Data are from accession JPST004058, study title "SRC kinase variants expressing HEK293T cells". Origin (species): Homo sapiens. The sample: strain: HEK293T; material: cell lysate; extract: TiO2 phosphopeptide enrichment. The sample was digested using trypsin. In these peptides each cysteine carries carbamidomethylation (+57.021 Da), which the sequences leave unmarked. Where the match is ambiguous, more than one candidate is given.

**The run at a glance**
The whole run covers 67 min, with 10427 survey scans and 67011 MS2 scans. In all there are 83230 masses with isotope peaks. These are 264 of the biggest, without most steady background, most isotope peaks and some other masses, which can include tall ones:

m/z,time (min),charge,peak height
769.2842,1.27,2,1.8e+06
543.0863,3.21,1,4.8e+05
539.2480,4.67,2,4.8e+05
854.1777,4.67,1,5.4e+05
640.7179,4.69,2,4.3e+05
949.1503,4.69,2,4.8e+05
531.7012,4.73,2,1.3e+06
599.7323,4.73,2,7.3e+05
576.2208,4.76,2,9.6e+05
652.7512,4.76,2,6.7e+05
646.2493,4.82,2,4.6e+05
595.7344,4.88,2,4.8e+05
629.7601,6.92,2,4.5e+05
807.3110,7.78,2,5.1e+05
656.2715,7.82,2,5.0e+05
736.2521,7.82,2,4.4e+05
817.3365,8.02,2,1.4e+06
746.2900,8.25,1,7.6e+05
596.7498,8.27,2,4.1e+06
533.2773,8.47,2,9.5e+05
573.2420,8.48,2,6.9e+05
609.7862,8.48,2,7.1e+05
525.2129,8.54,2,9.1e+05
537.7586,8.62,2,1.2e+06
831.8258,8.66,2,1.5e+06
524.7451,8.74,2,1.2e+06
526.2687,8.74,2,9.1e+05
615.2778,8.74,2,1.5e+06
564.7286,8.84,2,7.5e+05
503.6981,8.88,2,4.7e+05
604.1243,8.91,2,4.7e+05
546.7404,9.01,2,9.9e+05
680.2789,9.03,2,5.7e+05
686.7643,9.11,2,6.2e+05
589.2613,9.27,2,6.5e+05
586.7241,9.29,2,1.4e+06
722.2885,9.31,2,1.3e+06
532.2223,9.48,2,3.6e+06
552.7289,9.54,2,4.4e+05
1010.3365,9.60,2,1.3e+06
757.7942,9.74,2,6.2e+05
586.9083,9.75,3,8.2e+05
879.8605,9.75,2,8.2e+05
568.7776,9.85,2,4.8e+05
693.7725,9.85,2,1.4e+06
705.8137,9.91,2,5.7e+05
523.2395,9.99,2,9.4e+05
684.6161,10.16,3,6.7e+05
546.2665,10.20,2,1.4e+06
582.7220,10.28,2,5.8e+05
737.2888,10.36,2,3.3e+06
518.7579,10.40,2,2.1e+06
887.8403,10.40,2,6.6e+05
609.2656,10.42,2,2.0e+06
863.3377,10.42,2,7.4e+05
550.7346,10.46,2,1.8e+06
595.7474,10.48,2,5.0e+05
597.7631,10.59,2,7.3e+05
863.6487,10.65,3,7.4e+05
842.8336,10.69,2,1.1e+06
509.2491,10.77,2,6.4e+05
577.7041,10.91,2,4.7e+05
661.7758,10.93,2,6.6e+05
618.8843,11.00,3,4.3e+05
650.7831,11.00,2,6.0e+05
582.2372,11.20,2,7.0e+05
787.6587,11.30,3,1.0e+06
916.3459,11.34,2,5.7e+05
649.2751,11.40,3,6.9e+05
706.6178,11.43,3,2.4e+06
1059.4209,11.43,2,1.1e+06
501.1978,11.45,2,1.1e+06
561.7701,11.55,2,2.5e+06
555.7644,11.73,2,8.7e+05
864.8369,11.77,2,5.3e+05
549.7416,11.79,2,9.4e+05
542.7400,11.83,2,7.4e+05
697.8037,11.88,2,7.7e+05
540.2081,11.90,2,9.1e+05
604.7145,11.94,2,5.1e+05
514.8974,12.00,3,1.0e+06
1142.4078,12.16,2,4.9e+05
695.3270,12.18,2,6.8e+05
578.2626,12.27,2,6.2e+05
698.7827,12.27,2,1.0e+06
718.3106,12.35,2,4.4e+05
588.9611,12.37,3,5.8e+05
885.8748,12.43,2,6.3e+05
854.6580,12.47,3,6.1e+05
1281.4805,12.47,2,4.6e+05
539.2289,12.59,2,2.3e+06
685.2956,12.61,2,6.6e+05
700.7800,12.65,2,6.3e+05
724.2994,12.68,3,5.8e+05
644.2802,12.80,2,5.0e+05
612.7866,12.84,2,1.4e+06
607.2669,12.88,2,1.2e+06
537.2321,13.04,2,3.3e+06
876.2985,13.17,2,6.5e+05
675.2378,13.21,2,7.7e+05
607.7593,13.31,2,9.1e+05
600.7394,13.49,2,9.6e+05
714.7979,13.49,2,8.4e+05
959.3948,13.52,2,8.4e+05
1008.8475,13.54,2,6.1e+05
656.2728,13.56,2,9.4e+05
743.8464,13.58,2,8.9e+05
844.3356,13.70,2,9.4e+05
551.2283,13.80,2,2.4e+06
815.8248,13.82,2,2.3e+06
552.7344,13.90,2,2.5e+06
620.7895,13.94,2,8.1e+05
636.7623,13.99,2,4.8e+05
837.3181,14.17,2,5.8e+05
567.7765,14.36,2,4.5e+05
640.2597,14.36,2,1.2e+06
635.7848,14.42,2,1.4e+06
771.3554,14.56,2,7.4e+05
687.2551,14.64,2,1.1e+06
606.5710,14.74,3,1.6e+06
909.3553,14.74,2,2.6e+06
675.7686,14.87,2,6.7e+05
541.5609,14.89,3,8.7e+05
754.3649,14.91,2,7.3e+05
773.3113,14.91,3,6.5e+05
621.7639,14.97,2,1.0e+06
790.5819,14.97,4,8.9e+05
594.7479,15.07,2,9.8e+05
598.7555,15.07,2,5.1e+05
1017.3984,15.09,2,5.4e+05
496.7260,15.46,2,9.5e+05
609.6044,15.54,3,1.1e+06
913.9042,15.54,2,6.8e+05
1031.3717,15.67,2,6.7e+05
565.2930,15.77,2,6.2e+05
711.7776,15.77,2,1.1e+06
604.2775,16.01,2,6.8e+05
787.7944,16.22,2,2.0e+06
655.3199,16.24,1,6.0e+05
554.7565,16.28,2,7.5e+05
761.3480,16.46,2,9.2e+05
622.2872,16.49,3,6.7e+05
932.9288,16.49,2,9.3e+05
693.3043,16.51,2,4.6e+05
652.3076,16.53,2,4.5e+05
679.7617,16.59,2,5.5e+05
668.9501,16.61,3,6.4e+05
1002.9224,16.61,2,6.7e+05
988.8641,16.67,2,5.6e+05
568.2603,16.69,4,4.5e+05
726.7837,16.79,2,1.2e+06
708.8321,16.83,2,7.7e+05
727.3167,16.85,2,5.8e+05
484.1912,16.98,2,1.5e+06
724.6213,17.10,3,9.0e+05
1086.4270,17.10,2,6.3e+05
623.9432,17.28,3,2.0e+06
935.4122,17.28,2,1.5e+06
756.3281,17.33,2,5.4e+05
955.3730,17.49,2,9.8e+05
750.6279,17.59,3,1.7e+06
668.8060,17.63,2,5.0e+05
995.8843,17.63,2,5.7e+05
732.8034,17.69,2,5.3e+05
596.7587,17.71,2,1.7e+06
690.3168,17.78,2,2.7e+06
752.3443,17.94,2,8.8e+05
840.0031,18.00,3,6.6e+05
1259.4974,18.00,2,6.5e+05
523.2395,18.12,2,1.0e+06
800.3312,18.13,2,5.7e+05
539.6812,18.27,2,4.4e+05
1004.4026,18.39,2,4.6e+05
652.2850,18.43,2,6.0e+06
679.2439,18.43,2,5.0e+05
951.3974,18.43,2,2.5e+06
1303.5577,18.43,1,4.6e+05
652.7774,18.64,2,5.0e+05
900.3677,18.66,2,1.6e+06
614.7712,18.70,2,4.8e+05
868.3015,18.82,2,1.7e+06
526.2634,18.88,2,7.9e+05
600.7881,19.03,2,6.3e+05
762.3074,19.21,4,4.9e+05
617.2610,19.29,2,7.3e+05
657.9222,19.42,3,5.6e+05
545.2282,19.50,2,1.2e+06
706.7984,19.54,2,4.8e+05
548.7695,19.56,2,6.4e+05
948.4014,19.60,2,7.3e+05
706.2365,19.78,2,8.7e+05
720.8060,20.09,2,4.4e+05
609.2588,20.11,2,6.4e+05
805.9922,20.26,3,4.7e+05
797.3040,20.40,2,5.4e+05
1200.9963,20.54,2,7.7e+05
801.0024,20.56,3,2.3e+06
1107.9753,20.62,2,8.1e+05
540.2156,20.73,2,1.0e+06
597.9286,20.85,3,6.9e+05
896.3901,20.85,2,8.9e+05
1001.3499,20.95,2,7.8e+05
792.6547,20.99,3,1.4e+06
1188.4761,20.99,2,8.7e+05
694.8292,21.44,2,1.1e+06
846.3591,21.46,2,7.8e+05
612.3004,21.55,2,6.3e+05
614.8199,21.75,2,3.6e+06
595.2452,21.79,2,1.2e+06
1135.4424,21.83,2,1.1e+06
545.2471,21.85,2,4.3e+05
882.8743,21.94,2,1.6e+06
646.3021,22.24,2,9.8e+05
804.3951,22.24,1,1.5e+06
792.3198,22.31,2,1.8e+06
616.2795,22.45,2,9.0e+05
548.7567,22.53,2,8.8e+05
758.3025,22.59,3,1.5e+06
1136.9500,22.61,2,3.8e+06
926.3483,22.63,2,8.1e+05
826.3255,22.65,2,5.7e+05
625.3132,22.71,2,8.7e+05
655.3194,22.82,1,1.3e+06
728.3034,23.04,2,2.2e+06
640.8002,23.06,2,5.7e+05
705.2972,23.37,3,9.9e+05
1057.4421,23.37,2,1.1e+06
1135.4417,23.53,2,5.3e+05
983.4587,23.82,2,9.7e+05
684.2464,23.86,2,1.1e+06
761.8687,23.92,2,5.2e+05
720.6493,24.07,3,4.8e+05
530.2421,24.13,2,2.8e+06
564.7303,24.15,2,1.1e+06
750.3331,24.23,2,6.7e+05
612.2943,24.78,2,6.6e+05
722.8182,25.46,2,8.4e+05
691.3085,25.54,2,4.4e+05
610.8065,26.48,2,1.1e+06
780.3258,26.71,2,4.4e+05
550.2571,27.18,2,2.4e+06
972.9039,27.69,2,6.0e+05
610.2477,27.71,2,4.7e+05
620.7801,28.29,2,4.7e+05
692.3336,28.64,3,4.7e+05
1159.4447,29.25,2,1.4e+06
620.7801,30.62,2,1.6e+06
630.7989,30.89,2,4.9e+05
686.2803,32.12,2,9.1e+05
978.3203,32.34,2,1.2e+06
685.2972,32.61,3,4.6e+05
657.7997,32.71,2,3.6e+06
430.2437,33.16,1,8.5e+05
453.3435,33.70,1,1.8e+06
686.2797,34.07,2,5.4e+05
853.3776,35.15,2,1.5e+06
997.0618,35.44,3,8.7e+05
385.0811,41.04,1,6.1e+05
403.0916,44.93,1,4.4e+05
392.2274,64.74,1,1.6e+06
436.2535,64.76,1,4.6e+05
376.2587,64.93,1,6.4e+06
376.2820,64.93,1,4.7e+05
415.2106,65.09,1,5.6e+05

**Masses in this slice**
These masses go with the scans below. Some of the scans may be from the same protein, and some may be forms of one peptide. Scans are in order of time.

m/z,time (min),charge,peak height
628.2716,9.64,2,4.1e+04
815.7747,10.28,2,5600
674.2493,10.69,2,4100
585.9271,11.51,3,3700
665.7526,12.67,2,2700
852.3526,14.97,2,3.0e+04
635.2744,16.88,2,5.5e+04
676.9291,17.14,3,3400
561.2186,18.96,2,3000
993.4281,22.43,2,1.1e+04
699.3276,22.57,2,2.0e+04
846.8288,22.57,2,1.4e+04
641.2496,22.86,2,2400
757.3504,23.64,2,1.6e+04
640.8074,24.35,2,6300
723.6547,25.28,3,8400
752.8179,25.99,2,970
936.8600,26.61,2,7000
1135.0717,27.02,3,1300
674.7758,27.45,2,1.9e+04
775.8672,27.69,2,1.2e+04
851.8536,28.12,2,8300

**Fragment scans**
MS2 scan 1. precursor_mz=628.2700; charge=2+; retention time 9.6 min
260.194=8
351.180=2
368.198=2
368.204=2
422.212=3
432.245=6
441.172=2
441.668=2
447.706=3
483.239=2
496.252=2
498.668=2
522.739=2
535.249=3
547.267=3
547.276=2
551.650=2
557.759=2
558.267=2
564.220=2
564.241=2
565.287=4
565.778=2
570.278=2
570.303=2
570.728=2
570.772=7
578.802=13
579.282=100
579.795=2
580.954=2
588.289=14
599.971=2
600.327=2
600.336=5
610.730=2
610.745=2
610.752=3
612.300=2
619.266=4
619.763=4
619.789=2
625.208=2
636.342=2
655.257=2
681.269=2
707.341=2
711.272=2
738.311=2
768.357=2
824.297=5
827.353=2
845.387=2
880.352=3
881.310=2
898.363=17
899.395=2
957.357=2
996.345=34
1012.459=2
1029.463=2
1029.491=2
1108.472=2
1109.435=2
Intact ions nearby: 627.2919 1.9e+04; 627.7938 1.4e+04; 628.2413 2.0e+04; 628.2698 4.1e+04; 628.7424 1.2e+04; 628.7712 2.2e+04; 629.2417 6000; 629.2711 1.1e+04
First choice: ARAS(ph)NEDGDIK (0.99)
Protein: SUMO-activating enzyme subunit 2 (UBA2, Q9UBT2)
Fragment annotation: 260.194 = y2, 432.245 = y4, 547.276 = y5, 957.357 = y8, 824.297 = b7, 881.310 = b8, 996.345 = b9, 498.668 = b9(2+), 1109.435 = b10, 368.204 = b4-H3PO4, 898.363 = b9-H3PO4, 579.282 = parent-H3PO4(2+), 619.266 = parent-H2O(2+), 619.763 = parent-NH3(2+)

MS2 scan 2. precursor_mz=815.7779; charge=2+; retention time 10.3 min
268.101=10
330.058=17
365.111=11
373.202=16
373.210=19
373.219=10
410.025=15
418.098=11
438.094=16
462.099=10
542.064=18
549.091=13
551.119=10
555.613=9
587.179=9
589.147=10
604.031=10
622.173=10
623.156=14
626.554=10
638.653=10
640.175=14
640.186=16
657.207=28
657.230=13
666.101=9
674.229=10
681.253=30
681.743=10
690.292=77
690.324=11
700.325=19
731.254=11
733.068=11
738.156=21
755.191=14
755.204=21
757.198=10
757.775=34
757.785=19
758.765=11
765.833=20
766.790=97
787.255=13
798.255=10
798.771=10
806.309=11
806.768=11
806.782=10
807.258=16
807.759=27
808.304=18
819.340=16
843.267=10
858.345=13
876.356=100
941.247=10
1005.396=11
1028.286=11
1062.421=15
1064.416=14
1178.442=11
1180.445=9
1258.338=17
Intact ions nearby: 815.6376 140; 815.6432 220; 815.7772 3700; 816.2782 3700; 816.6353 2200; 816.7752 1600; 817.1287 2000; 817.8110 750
First choice: GNDS(ph)DGEGESDDPEK (0.99)
Protein: Vacuolar protein sorting-associated protein 4B (VPS4B, O75351)
Fragment annotation: 373.210 = y3, 690.292 = y6, 819.340 = y7, 876.356 = y8, 1005.396 = y9, 1062.421 = y10, 787.255 = y14(2+), 755.191 = b7, 941.247 = b9, 1028.286 = b10, 1258.338 = b12, 858.345 = y8-H2O, 681.253 = y13-H3PO4(2+), 551.119 = b5-H2O, 657.207 = b7-H3PO4, 738.156 = b7-NH3, 843.267 = b9-H3PO4, 766.790 = parent-H3PO4(2+), 806.768 = parent-H2O(2+), 807.258 = parent-NH3(2+), 807.759 = parent-NH3(2+)+i

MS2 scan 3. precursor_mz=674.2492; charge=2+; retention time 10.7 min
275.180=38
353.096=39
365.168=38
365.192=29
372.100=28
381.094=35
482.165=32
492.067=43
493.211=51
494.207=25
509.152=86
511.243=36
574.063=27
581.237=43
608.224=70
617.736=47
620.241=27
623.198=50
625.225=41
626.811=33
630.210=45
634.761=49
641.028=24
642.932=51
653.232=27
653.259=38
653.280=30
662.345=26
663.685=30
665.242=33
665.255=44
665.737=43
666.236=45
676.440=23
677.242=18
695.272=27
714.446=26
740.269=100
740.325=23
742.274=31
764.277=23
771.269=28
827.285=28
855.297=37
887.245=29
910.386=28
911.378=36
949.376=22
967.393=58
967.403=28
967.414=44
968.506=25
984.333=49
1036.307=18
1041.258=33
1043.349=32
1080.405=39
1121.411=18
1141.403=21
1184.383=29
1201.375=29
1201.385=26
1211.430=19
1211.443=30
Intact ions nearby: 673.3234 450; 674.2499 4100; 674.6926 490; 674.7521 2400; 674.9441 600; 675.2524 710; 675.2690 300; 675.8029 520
First choice: HY(ph)GAVSCEGCK (0.99)
Protein: Nuclear receptor subfamily 2 group C member 2 (NR2C2, P49116)
Fragment annotation: 493.211 = y4, 653.232 = y5, 740.269 = y6, 910.386 = y8, 967.393 = y9, 381.094 = b2, 509.152 = b4, 608.224 = b5, 855.297 = b7, 984.333 = b8, 1201.385 = b10, 949.376 = y9-H2O, 677.242 = b6-H2O, 353.096 = a2, 665.242 = parent-H2O(2+), 665.737 = parent-NH3(2+), 666.236 = parent-NH3(2+)+i

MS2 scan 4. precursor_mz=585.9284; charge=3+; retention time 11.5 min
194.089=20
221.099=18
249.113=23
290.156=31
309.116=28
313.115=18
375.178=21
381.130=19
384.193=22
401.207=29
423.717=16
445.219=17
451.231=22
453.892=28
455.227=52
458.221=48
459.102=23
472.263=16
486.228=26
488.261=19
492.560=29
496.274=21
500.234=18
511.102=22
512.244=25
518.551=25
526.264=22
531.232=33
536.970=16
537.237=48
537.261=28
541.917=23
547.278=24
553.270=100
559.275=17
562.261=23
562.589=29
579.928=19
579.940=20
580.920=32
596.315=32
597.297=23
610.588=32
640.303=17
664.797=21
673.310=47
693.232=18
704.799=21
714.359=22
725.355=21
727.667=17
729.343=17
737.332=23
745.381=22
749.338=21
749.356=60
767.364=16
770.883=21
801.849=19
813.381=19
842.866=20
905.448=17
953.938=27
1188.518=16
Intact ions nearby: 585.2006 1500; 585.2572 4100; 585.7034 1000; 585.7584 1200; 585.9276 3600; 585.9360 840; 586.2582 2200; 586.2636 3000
First choice: ALQHTES(ph)PSETNKPH (0.65) or ALQHT(ph)ESPSETNKPH (0.20) or ALQHTESPS(ph)ETNKPH (0.10)
Positional isomers that this scan does not fully resolve.
Protein: E3 ubiquitin-protein ligase TRIP12 (TRIP12, Q14669)
Fragment annotation, assuming the first: 596.315 = y5, 725.355 = y6, 455.227 = y8(2+), 842.866 = y14(2+), 673.310 = y12-H3PO4(2+), 737.332 = y13-H3PO4(2+), 749.356 = b7-H3PO4, 375.178 = b7-H3PO4(2+), 423.717 = b8-H3PO4(2+), 553.270 = parent-H3PO4(3+), 579.928 = parent-H2O(3+)

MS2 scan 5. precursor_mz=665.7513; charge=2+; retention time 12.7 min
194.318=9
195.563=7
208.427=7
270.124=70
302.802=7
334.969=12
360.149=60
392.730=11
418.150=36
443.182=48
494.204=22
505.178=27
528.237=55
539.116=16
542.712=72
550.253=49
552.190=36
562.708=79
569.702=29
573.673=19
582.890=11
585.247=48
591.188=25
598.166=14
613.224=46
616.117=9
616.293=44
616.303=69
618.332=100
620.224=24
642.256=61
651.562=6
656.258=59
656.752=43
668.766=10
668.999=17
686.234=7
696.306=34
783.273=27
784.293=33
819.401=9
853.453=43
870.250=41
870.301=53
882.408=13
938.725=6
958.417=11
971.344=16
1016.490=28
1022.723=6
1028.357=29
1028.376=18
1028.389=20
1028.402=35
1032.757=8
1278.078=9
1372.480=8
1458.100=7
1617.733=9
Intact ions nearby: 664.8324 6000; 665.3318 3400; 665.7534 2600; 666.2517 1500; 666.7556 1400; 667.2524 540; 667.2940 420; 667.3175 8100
First choice: SSQGTSYDSY(ph)R (0.85) or SSQGTSY(ph)DSYR (0.10)
Positional isomers that this scan does not fully resolve.
Protein: Gem-associated protein 4 (GEMIN4, P57678)
Fragment annotation, assuming the first: 418.150 = y2, 505.178 = y3, 783.273 = y5, 870.301 = y6, 971.344 = y7, 1028.376 = y8, 360.149 = b4, 569.702 = y9-H2O(2+), 613.224 = y10-H2O(2+), 443.182 = b5-H2O, 656.752 = parent-H2O(2+)

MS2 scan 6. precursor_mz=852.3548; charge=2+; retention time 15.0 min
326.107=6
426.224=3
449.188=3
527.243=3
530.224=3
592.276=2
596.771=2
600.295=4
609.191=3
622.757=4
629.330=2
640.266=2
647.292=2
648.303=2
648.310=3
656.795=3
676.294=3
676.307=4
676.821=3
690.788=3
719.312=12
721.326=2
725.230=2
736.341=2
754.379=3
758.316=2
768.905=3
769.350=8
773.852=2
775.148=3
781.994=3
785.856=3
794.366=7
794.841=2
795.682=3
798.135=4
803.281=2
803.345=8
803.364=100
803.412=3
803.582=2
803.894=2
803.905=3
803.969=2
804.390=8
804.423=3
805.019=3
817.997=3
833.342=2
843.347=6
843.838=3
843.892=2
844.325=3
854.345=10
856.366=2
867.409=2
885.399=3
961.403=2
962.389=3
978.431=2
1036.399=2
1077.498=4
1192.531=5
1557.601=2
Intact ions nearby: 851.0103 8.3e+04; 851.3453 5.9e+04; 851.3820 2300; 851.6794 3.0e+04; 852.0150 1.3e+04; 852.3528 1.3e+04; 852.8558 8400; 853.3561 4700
First choice: S(ph)VSGTDVQEECREK (0.98)
Protein: Nuclear autoantigenic sperm protein (NASP, P49321)
Fragment annotation: 592.276 = y4, 721.326 = y5, 978.431 = y7, 1077.498 = y8, 1192.531 = y9, 596.771 = y9(2+), 647.292 = y10(2+), 719.312 = y12(2+), 854.345 = b8, 1557.601 = b13, 833.342 = y6-NH3, 961.403 = y7-NH3, 609.191 = b6-H2O, 885.399 = b9-H3PO4, 326.107 = a3, 803.364 = parent-H3PO4(2+), 843.347 = parent-H2O(2+), 843.838 = parent-NH3(2+)

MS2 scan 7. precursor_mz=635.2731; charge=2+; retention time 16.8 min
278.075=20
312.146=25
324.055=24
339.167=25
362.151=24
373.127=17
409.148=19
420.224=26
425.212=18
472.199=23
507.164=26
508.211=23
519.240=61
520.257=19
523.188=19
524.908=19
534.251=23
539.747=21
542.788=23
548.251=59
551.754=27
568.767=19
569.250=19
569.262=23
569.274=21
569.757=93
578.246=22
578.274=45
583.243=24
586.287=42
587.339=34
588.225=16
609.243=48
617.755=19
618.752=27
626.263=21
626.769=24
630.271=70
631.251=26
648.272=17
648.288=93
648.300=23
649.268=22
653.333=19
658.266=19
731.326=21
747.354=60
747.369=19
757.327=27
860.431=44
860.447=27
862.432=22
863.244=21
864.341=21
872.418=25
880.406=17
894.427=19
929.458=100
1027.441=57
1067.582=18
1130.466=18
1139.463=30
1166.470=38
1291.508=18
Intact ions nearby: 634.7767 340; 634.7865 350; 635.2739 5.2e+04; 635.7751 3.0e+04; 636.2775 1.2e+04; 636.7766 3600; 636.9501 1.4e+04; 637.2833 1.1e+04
First choice: NQS(ph)LVEENEK (0.99)
Protein: Chromosome-associated kinesin KIF4A (KIF4A, O95239) (or a close relative)
Fragment annotation: 519.240 = y4, 648.288 = y5, 747.354 = y6, 860.431 = y7, 1027.441 = y8, 578.246 = y9(2+), 523.188 = b4, 630.271 = y5-H2O, 631.251 = y5-NH3, 929.458 = y8-H3PO4, 569.250 = y9-H2O(2+), 425.212 = b4-H3PO4, 653.333 = b6-H3PO4, 586.287 = parent-H3PO4(2+), 626.263 = parent-H2O(2+), 626.769 = parent-NH3(2+), 409.148 = internal QS(ph)L

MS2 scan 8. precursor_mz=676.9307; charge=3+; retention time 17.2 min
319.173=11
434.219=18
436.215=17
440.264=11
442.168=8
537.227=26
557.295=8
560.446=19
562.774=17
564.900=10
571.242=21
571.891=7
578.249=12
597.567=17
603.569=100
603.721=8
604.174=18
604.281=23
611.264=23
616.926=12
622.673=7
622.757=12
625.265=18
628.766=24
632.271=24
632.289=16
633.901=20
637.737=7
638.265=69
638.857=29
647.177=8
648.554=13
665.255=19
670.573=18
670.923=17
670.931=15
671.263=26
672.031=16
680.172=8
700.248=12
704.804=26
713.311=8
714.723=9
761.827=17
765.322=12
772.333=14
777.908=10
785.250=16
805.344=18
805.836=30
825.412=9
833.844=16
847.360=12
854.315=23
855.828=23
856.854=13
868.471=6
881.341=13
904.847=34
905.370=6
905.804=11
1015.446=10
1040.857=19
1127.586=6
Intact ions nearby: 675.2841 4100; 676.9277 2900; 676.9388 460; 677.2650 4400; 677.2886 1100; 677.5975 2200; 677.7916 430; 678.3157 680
First choice: GYTS(ph)DSEVY(ph)TDHGRPGK (0.50) or GYTSDS(ph)EVY(ph)TDHGRPGK (0.10) or GYTS(ph)DS(ph)EVYTDHGRPGK (0.05) or GYTSDSEVY(ph)T(ph)DHGRPGK (0.05)
Positional isomers that this scan does not fully resolve.
Protein: Golgi-specific brefeldin A-resistance guanine nucleotide exchange factor 1 (GBF1, Q92538), if the peptide is right
Fragment annotation, assuming the first: 434.219 = y8(2+), 713.311 = y12(2+), 854.315 = y14(2+), 904.847 = y15(2+), 603.569 = y15(3+), 604.174 = b5, 440.264 = y4-NH3, 704.804 = y12-NH3(2+), 761.827 = y13-H2O(2+), 805.344 = y14-H3PO4(2+), 670.923 = parent-H2O(3+), 671.263 = parent-NH3(3+)

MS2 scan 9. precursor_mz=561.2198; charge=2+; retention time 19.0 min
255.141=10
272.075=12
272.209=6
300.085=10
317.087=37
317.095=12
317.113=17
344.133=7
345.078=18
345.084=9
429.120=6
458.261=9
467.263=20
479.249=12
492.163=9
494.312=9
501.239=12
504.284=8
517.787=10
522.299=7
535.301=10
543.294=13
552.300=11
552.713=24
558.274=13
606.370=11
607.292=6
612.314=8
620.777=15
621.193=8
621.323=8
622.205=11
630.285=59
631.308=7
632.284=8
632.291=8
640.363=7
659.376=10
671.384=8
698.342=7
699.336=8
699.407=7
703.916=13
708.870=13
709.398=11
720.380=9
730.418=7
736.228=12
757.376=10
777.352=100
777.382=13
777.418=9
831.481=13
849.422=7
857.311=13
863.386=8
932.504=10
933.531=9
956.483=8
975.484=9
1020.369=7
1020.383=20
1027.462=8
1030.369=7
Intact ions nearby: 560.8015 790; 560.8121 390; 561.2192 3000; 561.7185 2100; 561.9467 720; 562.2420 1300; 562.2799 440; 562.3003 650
First choice: TY(ph)FEDNPR (0.98)
Protein: Probable ATP-dependent RNA helicase DDX56 (DDX56, Q9NY93)
Fragment annotation: 501.239 = y4, 630.285 = y5, 777.352 = y6, 1020.383 = y7, 345.084 = b2, 621.193 = b4, 736.228 = b5, 255.141 = y2-NH3, 317.087 = a2, 552.713 = parent-NH3(2+)

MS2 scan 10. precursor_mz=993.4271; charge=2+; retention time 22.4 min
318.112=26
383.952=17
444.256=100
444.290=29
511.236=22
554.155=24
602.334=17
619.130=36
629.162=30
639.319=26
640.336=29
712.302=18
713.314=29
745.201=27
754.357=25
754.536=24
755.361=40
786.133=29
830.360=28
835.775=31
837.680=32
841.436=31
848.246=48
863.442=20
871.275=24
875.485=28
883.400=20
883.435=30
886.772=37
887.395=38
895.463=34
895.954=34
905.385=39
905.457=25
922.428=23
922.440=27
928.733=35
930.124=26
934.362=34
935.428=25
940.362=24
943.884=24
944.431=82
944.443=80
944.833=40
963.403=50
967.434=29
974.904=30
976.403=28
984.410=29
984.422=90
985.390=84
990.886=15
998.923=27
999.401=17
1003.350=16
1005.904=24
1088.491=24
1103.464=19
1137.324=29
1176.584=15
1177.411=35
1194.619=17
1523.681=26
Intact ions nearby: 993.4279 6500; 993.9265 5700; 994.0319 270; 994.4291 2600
First choice: MHIEKDET(ph)PLST(ph)PTAR (0.75) or MHIEKDET(ph)PLS(ph)TPTAR (0.15)
Positional isomers that this scan does not fully resolve.
Protein: Dachshund homolog 1 (DACH1, Q9UI36)
Fragment annotation, assuming the first: 444.256 = y4, 712.302 = y6, 922.440 = y8, 1103.464 = y9, 511.236 = b4, 754.357 = b6, 883.400 = b7, 1176.584 = b10-H3PO4, 944.431 = parent-H3PO4(2+), 984.422 = parent-H2O(2+)

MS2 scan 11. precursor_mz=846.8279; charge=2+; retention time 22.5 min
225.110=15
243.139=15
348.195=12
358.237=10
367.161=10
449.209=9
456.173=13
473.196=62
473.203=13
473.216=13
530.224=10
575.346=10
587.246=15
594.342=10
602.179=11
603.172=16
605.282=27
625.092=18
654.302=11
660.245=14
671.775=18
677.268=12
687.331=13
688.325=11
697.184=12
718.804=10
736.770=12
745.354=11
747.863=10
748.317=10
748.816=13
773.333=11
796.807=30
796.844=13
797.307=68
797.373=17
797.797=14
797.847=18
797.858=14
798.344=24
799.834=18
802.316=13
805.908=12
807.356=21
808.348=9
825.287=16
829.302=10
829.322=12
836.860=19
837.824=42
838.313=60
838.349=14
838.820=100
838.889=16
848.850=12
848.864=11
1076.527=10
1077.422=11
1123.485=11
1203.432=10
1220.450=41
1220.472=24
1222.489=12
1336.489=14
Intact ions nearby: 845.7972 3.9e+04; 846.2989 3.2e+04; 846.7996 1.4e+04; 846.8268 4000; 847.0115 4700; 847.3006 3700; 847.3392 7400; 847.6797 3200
First choice: KNDDGWY(ph)EGVCNR (0.90)
Protein: Abl interactor 1 (ABI1, Q8IZP0)
Fragment annotation: 605.282 = y5, 1220.450 = y9, 473.196 = b4, 530.224 = b5, 1203.432 = y9-NH3, 456.173 = b4-NH3, 797.847 = parent-H3PO4(2+), 837.824 = parent-H2O(2+), 838.313 = parent-NH3(2+), 798.344 = parent-H3PO4(2+)+i, 838.820 = parent-NH3(2+)+i

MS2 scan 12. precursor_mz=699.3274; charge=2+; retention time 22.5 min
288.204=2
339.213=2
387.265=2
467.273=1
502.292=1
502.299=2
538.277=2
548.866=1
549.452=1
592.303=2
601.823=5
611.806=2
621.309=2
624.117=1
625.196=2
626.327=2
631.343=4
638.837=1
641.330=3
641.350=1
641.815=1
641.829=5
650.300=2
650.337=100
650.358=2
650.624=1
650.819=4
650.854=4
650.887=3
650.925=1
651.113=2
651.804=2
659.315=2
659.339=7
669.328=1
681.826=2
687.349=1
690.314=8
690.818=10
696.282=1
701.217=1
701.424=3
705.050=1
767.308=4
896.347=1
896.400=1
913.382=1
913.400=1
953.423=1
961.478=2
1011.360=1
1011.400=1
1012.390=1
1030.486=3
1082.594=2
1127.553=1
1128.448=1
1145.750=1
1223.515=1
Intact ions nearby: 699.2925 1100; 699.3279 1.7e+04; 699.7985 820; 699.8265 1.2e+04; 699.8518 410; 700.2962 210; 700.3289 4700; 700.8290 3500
First choice: RLS(ph)QSDEDVIR (0.85) or RLSQS(ph)DEDVIR (0.10)
Positional isomers that this scan does not fully resolve.
Protein: WD repeat-containing protein 26 (WDR26, Q9H7D7)
Fragment annotation, assuming the first: 288.204 = y2, 387.265 = y3, 502.299 = y4, 631.343 = y5, 1128.448 = y9, 767.308 = b6, 896.347 = b7, 1011.360 = b8, 1223.515 = b10, 1030.486 = y9-H3PO4, 339.213 = b3-H3PO4, 467.273 = b4-H3PO4, 669.328 = b6-H3PO4, 913.400 = b8-H3PO4, 650.337 = parent-H3PO4(2+), 690.314 = parent-H2O(2+), 690.818 = parent-NH3(2+)

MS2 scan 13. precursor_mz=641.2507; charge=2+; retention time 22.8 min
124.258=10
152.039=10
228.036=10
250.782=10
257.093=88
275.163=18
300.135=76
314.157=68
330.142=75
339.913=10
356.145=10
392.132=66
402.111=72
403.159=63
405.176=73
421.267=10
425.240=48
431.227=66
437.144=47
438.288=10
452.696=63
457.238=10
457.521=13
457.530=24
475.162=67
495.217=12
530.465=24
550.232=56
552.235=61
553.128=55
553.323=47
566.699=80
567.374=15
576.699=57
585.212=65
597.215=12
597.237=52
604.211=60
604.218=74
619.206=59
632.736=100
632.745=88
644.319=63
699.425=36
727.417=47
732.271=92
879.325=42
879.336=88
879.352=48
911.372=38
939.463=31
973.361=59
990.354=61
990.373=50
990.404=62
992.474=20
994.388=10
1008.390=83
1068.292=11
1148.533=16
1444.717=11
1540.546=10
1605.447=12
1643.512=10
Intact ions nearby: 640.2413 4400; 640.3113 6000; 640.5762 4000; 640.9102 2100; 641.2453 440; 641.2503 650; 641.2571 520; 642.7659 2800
First choice: LCEFQEY(ph)GR (0.99)
Protein: Zinc finger protein 561 (ZNF561, Q8N587)
Fragment annotation: 475.162 = y3, 604.211 = y4, 732.271 = y5, 879.336 = y6, 1008.390 = y7, 403.159 = b3, 550.232 = b4, 990.373 = y7-H2O, 632.736 = parent-NH3(2+), 405.176 = internal EFQ

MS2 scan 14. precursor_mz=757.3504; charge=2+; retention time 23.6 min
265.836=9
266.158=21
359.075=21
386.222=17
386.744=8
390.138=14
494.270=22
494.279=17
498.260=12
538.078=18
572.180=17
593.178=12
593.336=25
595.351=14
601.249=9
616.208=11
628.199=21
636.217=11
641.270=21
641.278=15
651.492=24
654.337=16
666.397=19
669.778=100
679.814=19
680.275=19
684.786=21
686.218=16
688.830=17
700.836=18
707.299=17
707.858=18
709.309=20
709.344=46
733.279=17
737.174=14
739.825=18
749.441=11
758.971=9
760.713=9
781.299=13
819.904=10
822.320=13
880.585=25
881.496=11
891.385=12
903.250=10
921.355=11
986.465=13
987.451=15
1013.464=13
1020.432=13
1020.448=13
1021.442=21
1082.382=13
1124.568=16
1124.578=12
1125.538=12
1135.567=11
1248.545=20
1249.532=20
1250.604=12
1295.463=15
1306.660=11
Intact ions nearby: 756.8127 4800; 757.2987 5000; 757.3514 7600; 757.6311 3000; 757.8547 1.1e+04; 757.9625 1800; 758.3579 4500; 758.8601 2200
First choice: HKLDVTSVEDY(ph)K (0.99)
Protein: T-complex protein 1 subunit epsilon (CCT5, P48643)
Fragment annotation: 390.138 = y2, 733.279 = y5, 921.355 = y7, 1020.432 = y8, 1248.545 = y10, 688.830 = y11(2+), 266.158 = b2, 494.270 = b4, 593.336 = b5, 1124.568 = b10, 616.208 = y4-H2O, 679.814 = y11-H2O(2+)

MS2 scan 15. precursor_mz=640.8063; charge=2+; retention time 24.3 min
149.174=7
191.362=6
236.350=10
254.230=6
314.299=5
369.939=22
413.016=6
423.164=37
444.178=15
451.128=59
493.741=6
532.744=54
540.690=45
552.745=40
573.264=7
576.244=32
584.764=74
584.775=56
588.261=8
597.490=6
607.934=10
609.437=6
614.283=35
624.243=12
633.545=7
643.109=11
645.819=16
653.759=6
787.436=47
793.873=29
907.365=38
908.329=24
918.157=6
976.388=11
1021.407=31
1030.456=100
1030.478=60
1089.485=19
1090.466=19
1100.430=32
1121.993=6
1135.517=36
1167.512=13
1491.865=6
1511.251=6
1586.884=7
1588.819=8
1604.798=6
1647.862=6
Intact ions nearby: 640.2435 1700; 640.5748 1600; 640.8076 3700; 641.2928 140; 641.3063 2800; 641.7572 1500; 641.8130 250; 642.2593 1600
First choice: LHY(ph)NEGLNIK (0.99)
Protein: Protein phosphatase inhibitor 2 (PPP1R2, P41236) (or a close relative)
Fragment annotation: 1030.456 = y8, 1167.512 = y9, 907.365 = b7, 1021.407 = b8

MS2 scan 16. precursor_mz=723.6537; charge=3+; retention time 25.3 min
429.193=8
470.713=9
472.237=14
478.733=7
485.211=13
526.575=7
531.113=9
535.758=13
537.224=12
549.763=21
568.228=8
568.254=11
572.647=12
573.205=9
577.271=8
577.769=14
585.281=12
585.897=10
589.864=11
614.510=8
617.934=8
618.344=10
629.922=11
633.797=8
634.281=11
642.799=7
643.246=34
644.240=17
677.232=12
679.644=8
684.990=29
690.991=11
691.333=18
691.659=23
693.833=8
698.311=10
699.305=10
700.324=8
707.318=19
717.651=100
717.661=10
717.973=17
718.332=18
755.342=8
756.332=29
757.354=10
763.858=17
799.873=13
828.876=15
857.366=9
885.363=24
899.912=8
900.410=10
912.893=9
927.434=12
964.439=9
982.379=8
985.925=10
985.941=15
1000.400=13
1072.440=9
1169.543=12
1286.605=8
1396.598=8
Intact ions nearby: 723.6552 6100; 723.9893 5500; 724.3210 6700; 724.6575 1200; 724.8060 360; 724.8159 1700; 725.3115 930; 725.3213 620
First choice: QAQQERDELADEIANSS(ph)GK (0.50) or QAQQERDELADEIANS(ph)SGK (0.35)
Positional isomers that this scan does not fully resolve.
Protein: Myosin-9 (MYH9, P35579)
Fragment annotation, assuming the first: 643.246 = y6, 756.332 = y7, 885.363 = y8, 1000.400 = y9, 857.366 = y15(2+), 549.763 = b9(2+), 1169.543 = b10, 585.281 = b10(2+), 642.799 = b11(2+), 707.318 = b12(2+), 763.858 = b13(2+), 899.912 = b16(2+), 982.379 = y9-H2O, 912.893 = y16-NH3(2+), 568.228 = b5-NH3, 633.797 = b11-H2O(2+), 634.281 = b11-NH3(2+), 1396.598 = b12-NH3, 698.311 = b12-H2O(2+), 755.342 = b13-NH3(2+), 690.991 = parent-H3PO4(3+), 717.651 = parent-H2O(3+), 717.973 = parent-NH3(3+), 900.410 = b16(2+)+i

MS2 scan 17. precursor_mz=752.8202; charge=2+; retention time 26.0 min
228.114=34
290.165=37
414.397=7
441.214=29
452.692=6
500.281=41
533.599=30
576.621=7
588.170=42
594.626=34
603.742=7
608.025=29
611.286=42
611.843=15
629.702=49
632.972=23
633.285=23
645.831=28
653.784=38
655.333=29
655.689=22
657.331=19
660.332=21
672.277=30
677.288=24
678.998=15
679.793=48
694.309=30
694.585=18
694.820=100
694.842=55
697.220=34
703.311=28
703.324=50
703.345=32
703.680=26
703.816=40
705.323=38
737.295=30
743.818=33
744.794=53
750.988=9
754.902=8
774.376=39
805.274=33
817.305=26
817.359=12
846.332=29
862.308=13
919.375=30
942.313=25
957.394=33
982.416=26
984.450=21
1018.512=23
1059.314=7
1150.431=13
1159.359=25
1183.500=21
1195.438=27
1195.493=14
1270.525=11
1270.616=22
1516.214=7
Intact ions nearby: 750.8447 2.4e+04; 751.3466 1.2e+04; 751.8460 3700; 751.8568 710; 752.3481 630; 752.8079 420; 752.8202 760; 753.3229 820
First choice: FSSS(ph)IENSDSPVR (0.85) or FSS(ph)SIENSDSPVR (0.05)
Positional isomers that this scan does not fully resolve.
Protein: Supervillin (SVIL, O95425)
Fragment annotation, assuming the first: 660.332 = y6, 774.376 = y7, 1183.500 = y10, 1270.525 = y11, 633.285 = b6-H3PO4, 743.818 = parent-H2O(2+)

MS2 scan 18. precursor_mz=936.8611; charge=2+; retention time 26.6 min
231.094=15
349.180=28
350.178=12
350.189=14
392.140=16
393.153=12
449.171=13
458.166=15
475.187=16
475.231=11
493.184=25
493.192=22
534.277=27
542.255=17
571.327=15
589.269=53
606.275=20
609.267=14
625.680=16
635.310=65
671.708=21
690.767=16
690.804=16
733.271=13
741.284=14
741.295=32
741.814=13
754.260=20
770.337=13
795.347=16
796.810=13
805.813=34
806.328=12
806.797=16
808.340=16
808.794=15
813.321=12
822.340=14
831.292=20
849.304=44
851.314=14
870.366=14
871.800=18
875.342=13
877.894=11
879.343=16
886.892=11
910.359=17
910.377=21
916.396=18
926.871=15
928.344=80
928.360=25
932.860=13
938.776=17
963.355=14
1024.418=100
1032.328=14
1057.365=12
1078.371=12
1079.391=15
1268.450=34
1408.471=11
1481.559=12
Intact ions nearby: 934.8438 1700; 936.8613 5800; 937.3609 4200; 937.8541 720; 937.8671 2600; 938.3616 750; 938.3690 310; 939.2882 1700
First choice: DFETLY(ph)NDCTNASSR (0.99)
Protein: Dachshund homolog 1 (DACH1, Q9UI36)
Fragment annotation: 349.180 = y3, 635.310 = y6, 795.347 = y7, 910.377 = y8, 1024.418 = y9, 690.767 = y11(2+), 1481.559 = y12, 741.295 = y12(2+), 805.813 = y13(2+), 879.343 = y14(2+), 392.140 = b3, 493.192 = b4, 606.275 = b5, 849.304 = b6, 963.355 = b7, 1078.371 = b8, 796.810 = y13-H2O(2+), 475.187 = b4-H2O, 831.292 = b6-H2O, 928.344 = parent-NH3(2+), 458.166 = internal TLY(ph)

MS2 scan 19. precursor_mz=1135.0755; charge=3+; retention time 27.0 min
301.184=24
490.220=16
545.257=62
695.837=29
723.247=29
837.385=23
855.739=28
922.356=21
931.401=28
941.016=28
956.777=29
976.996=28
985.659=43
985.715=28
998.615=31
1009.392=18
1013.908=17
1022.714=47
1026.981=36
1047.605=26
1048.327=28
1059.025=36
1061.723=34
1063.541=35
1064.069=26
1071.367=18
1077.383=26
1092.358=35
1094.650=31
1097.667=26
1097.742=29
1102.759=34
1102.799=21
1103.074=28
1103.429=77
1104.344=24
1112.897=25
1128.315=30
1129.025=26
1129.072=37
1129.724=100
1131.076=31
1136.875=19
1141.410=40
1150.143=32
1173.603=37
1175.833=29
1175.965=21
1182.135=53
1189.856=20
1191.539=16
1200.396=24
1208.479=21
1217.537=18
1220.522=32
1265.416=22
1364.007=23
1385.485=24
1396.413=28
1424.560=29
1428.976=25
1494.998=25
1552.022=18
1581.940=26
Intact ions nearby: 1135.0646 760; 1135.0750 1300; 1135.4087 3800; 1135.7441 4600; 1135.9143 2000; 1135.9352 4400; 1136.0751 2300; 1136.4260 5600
First choice: DLGHPVEEEDELES(ph)GDQEDEDDES(ph)EDPGK (0.60)
Protein: General vesicular transport factor p115 (USO1, O60763), if the peptide is right
Fragment annotation: 301.184 = y3, 545.257 = y5, 1071.367 = y9, 1200.396 = y10, 1552.022 = b26(2+), 931.401 = b17-H3PO4(2+), 1129.072 = parent-H2O(3+)

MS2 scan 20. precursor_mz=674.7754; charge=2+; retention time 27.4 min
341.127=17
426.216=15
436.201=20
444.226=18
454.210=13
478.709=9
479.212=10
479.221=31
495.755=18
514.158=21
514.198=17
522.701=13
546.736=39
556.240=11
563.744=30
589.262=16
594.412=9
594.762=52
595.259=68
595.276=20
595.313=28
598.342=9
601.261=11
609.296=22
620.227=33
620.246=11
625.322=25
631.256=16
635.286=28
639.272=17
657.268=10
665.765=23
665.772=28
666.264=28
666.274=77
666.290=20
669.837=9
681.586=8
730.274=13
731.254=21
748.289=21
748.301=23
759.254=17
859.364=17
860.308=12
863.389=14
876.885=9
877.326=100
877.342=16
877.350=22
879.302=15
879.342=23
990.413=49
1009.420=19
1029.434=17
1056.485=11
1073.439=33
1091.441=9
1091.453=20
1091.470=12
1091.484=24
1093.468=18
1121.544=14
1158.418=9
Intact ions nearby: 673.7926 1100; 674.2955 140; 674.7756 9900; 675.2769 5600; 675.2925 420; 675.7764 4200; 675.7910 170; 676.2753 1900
First choice: CPTLEQY(ph)AMR (0.99)
Protein: T-complex protein 1 subunit epsilon (CCT5, P48643)
Fragment annotation: 620.227 = y4, 748.289 = y5, 877.326 = y6, 990.413 = y7, 1091.453 = y8, 594.762 = y9(2+), 601.261 = b5, 731.254 = y5-NH3, 860.308 = y6-NH3, 1073.439 = y8-H2O, 341.127 = b3-H2O, 454.210 = b4-H2O, 665.772 = parent-H2O(2+), 666.264 = parent-NH3(2+), 595.259 = y9(2+)+i

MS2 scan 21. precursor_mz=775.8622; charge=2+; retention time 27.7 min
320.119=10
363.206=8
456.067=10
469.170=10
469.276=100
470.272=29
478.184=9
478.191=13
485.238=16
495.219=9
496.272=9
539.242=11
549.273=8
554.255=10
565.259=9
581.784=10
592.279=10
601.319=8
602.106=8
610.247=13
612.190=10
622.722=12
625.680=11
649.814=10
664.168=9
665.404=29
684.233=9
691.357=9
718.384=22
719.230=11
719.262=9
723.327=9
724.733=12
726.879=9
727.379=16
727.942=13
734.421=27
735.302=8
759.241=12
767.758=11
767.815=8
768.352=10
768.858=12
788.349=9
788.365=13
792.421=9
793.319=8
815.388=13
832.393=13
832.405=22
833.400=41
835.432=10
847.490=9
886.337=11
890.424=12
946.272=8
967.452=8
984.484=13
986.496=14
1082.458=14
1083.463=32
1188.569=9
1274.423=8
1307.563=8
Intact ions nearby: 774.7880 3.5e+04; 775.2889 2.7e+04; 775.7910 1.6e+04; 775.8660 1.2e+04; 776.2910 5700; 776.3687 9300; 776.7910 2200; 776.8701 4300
First choice: AYQDQIS(ph)PVPGAPK (0.90)
Protein: Myocardin-related transcription factor A (MRTFA, Q969V6)
Fragment annotation: 469.276 = y5, 665.404 = y7, 832.393 = y8, 1188.569 = y11, 478.191 = b4, 886.337 = b7, 1082.458 = b9, 1307.563 = b12, 734.421 = y8-H3PO4, 847.490 = y9-H3PO4, 649.814 = y12-H2O(2+), 691.357 = y13-H3PO4(2+), 788.365 = b7-H3PO4, 984.484 = b9-H3PO4, 726.879 = parent-H3PO4(2+), 485.238 = internal QDQI

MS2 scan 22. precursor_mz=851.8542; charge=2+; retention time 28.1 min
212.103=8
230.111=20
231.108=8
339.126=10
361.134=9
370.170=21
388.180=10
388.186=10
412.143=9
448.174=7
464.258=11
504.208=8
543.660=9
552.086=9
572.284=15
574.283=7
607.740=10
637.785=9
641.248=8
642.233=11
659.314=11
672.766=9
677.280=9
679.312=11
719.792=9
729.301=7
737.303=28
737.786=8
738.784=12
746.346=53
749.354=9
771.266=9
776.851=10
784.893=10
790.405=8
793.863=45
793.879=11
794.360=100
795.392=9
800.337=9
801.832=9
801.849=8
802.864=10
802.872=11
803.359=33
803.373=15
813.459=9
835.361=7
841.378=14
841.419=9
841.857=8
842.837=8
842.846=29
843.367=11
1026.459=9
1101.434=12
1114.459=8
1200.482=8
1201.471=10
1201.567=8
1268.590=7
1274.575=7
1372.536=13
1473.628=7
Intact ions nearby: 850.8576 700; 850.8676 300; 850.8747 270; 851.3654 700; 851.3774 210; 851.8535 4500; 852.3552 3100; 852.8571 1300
First choice: TQTGDSS(ph)SISSFSYR (0.35) or TQTGDS(ph)SSISSFSYR (0.30) or TQTGDSSS(ph)ISSFSYR (0.25)
Positional isomers that this scan does not fully resolve.
Protein: GRIP1-associated protein 1 (GRIPAP1, Q4V328)
Fragment annotation, assuming the first: 572.284 = y4, 659.314 = y5, 746.346 = y6, 1200.482 = y10, 1372.536 = y12, 737.303 = y13(2+), 230.111 = b2, 388.180 = b4, 841.419 = y7-H2O, 1274.575 = y12-H3PO4, 637.785 = y12-H3PO4(2+), 212.103 = b2-H2O, 370.170 = b4-H2O, 802.864 = parent-H3PO4(2+), 842.846 = parent-H2O(2+), 361.134 = internal TGDS

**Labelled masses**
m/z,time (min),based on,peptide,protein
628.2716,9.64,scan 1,ARAS(ph)NEDGDIK,UBA2
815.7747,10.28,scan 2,GNDS(ph)DGEGESDDPEK,VPS4B
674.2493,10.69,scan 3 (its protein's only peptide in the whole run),HY(ph)GAVSCEGCK,NR2C2 (rests on one peptide)
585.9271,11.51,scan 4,ALQHTES(ph)PSETNKPH (site uncertain),TRIP12
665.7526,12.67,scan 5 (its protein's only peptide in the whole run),SSQGTSYDSY(ph)R (site uncertain),GEMIN4 (rests on one peptide)
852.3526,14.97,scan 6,S(ph)VSGTDVQEECREK,NASP
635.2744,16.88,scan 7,NQS(ph)LVEENEK,KIF4A (or a close relative)
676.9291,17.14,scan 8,GYTS(ph)DSEVY(ph)TDHGRPGK (uncertain),"GBF1, if the peptide is right"
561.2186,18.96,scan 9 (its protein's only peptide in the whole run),TY(ph)FEDNPR,DDX56 (rests on one peptide)
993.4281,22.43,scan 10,MHIEKDET(ph)PLST(ph)PTAR (site uncertain),DACH1
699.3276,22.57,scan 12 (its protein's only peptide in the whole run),RLS(ph)QSDEDVIR (site uncertain),WDR26 (rests on one peptide)
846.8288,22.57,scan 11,KNDDGWY(ph)EGVCNR,ABI1
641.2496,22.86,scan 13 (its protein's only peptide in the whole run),LCEFQEY(ph)GR,ZNF561 (rests on one peptide)
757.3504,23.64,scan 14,HKLDVTSVEDY(ph)K,CCT5
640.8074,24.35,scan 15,LHY(ph)NEGLNIK,PPP1R2 (or a close relative)
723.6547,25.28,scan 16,QAQQERDELADEIANSS(ph)GK (site uncertain),MYH9
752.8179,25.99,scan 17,FSSS(ph)IENSDSPVR (site uncertain),SVIL
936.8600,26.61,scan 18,DFETLY(ph)NDCTNASSR,DACH1
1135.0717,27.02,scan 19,DLGHPVEEEDELES(ph)GDQEDEDDES(ph)EDPGK (uncertain),"USO1, if the peptide is right"
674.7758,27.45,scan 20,CPTLEQY(ph)AMR,CCT5
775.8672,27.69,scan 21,AYQDQIS(ph)PVPGAPK,MRTFA
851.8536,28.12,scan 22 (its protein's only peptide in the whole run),TQTGDSS(ph)SISSFSYR (site uncertain),GRIPAP1 (rests on one peptide)

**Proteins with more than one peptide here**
- Scans 10 and 18: 2 peptides of Dachshund homolog 1 (DACH1, Q9UI36). These scans cover residues 271-285 and 571-586 of its 758 residues.
- Scans 14 and 20: 2 peptides of T-complex protein 1 subunit epsilon (CCT5, P48643). These scans cover residues 264-275 and 440-449 of its 541 residues.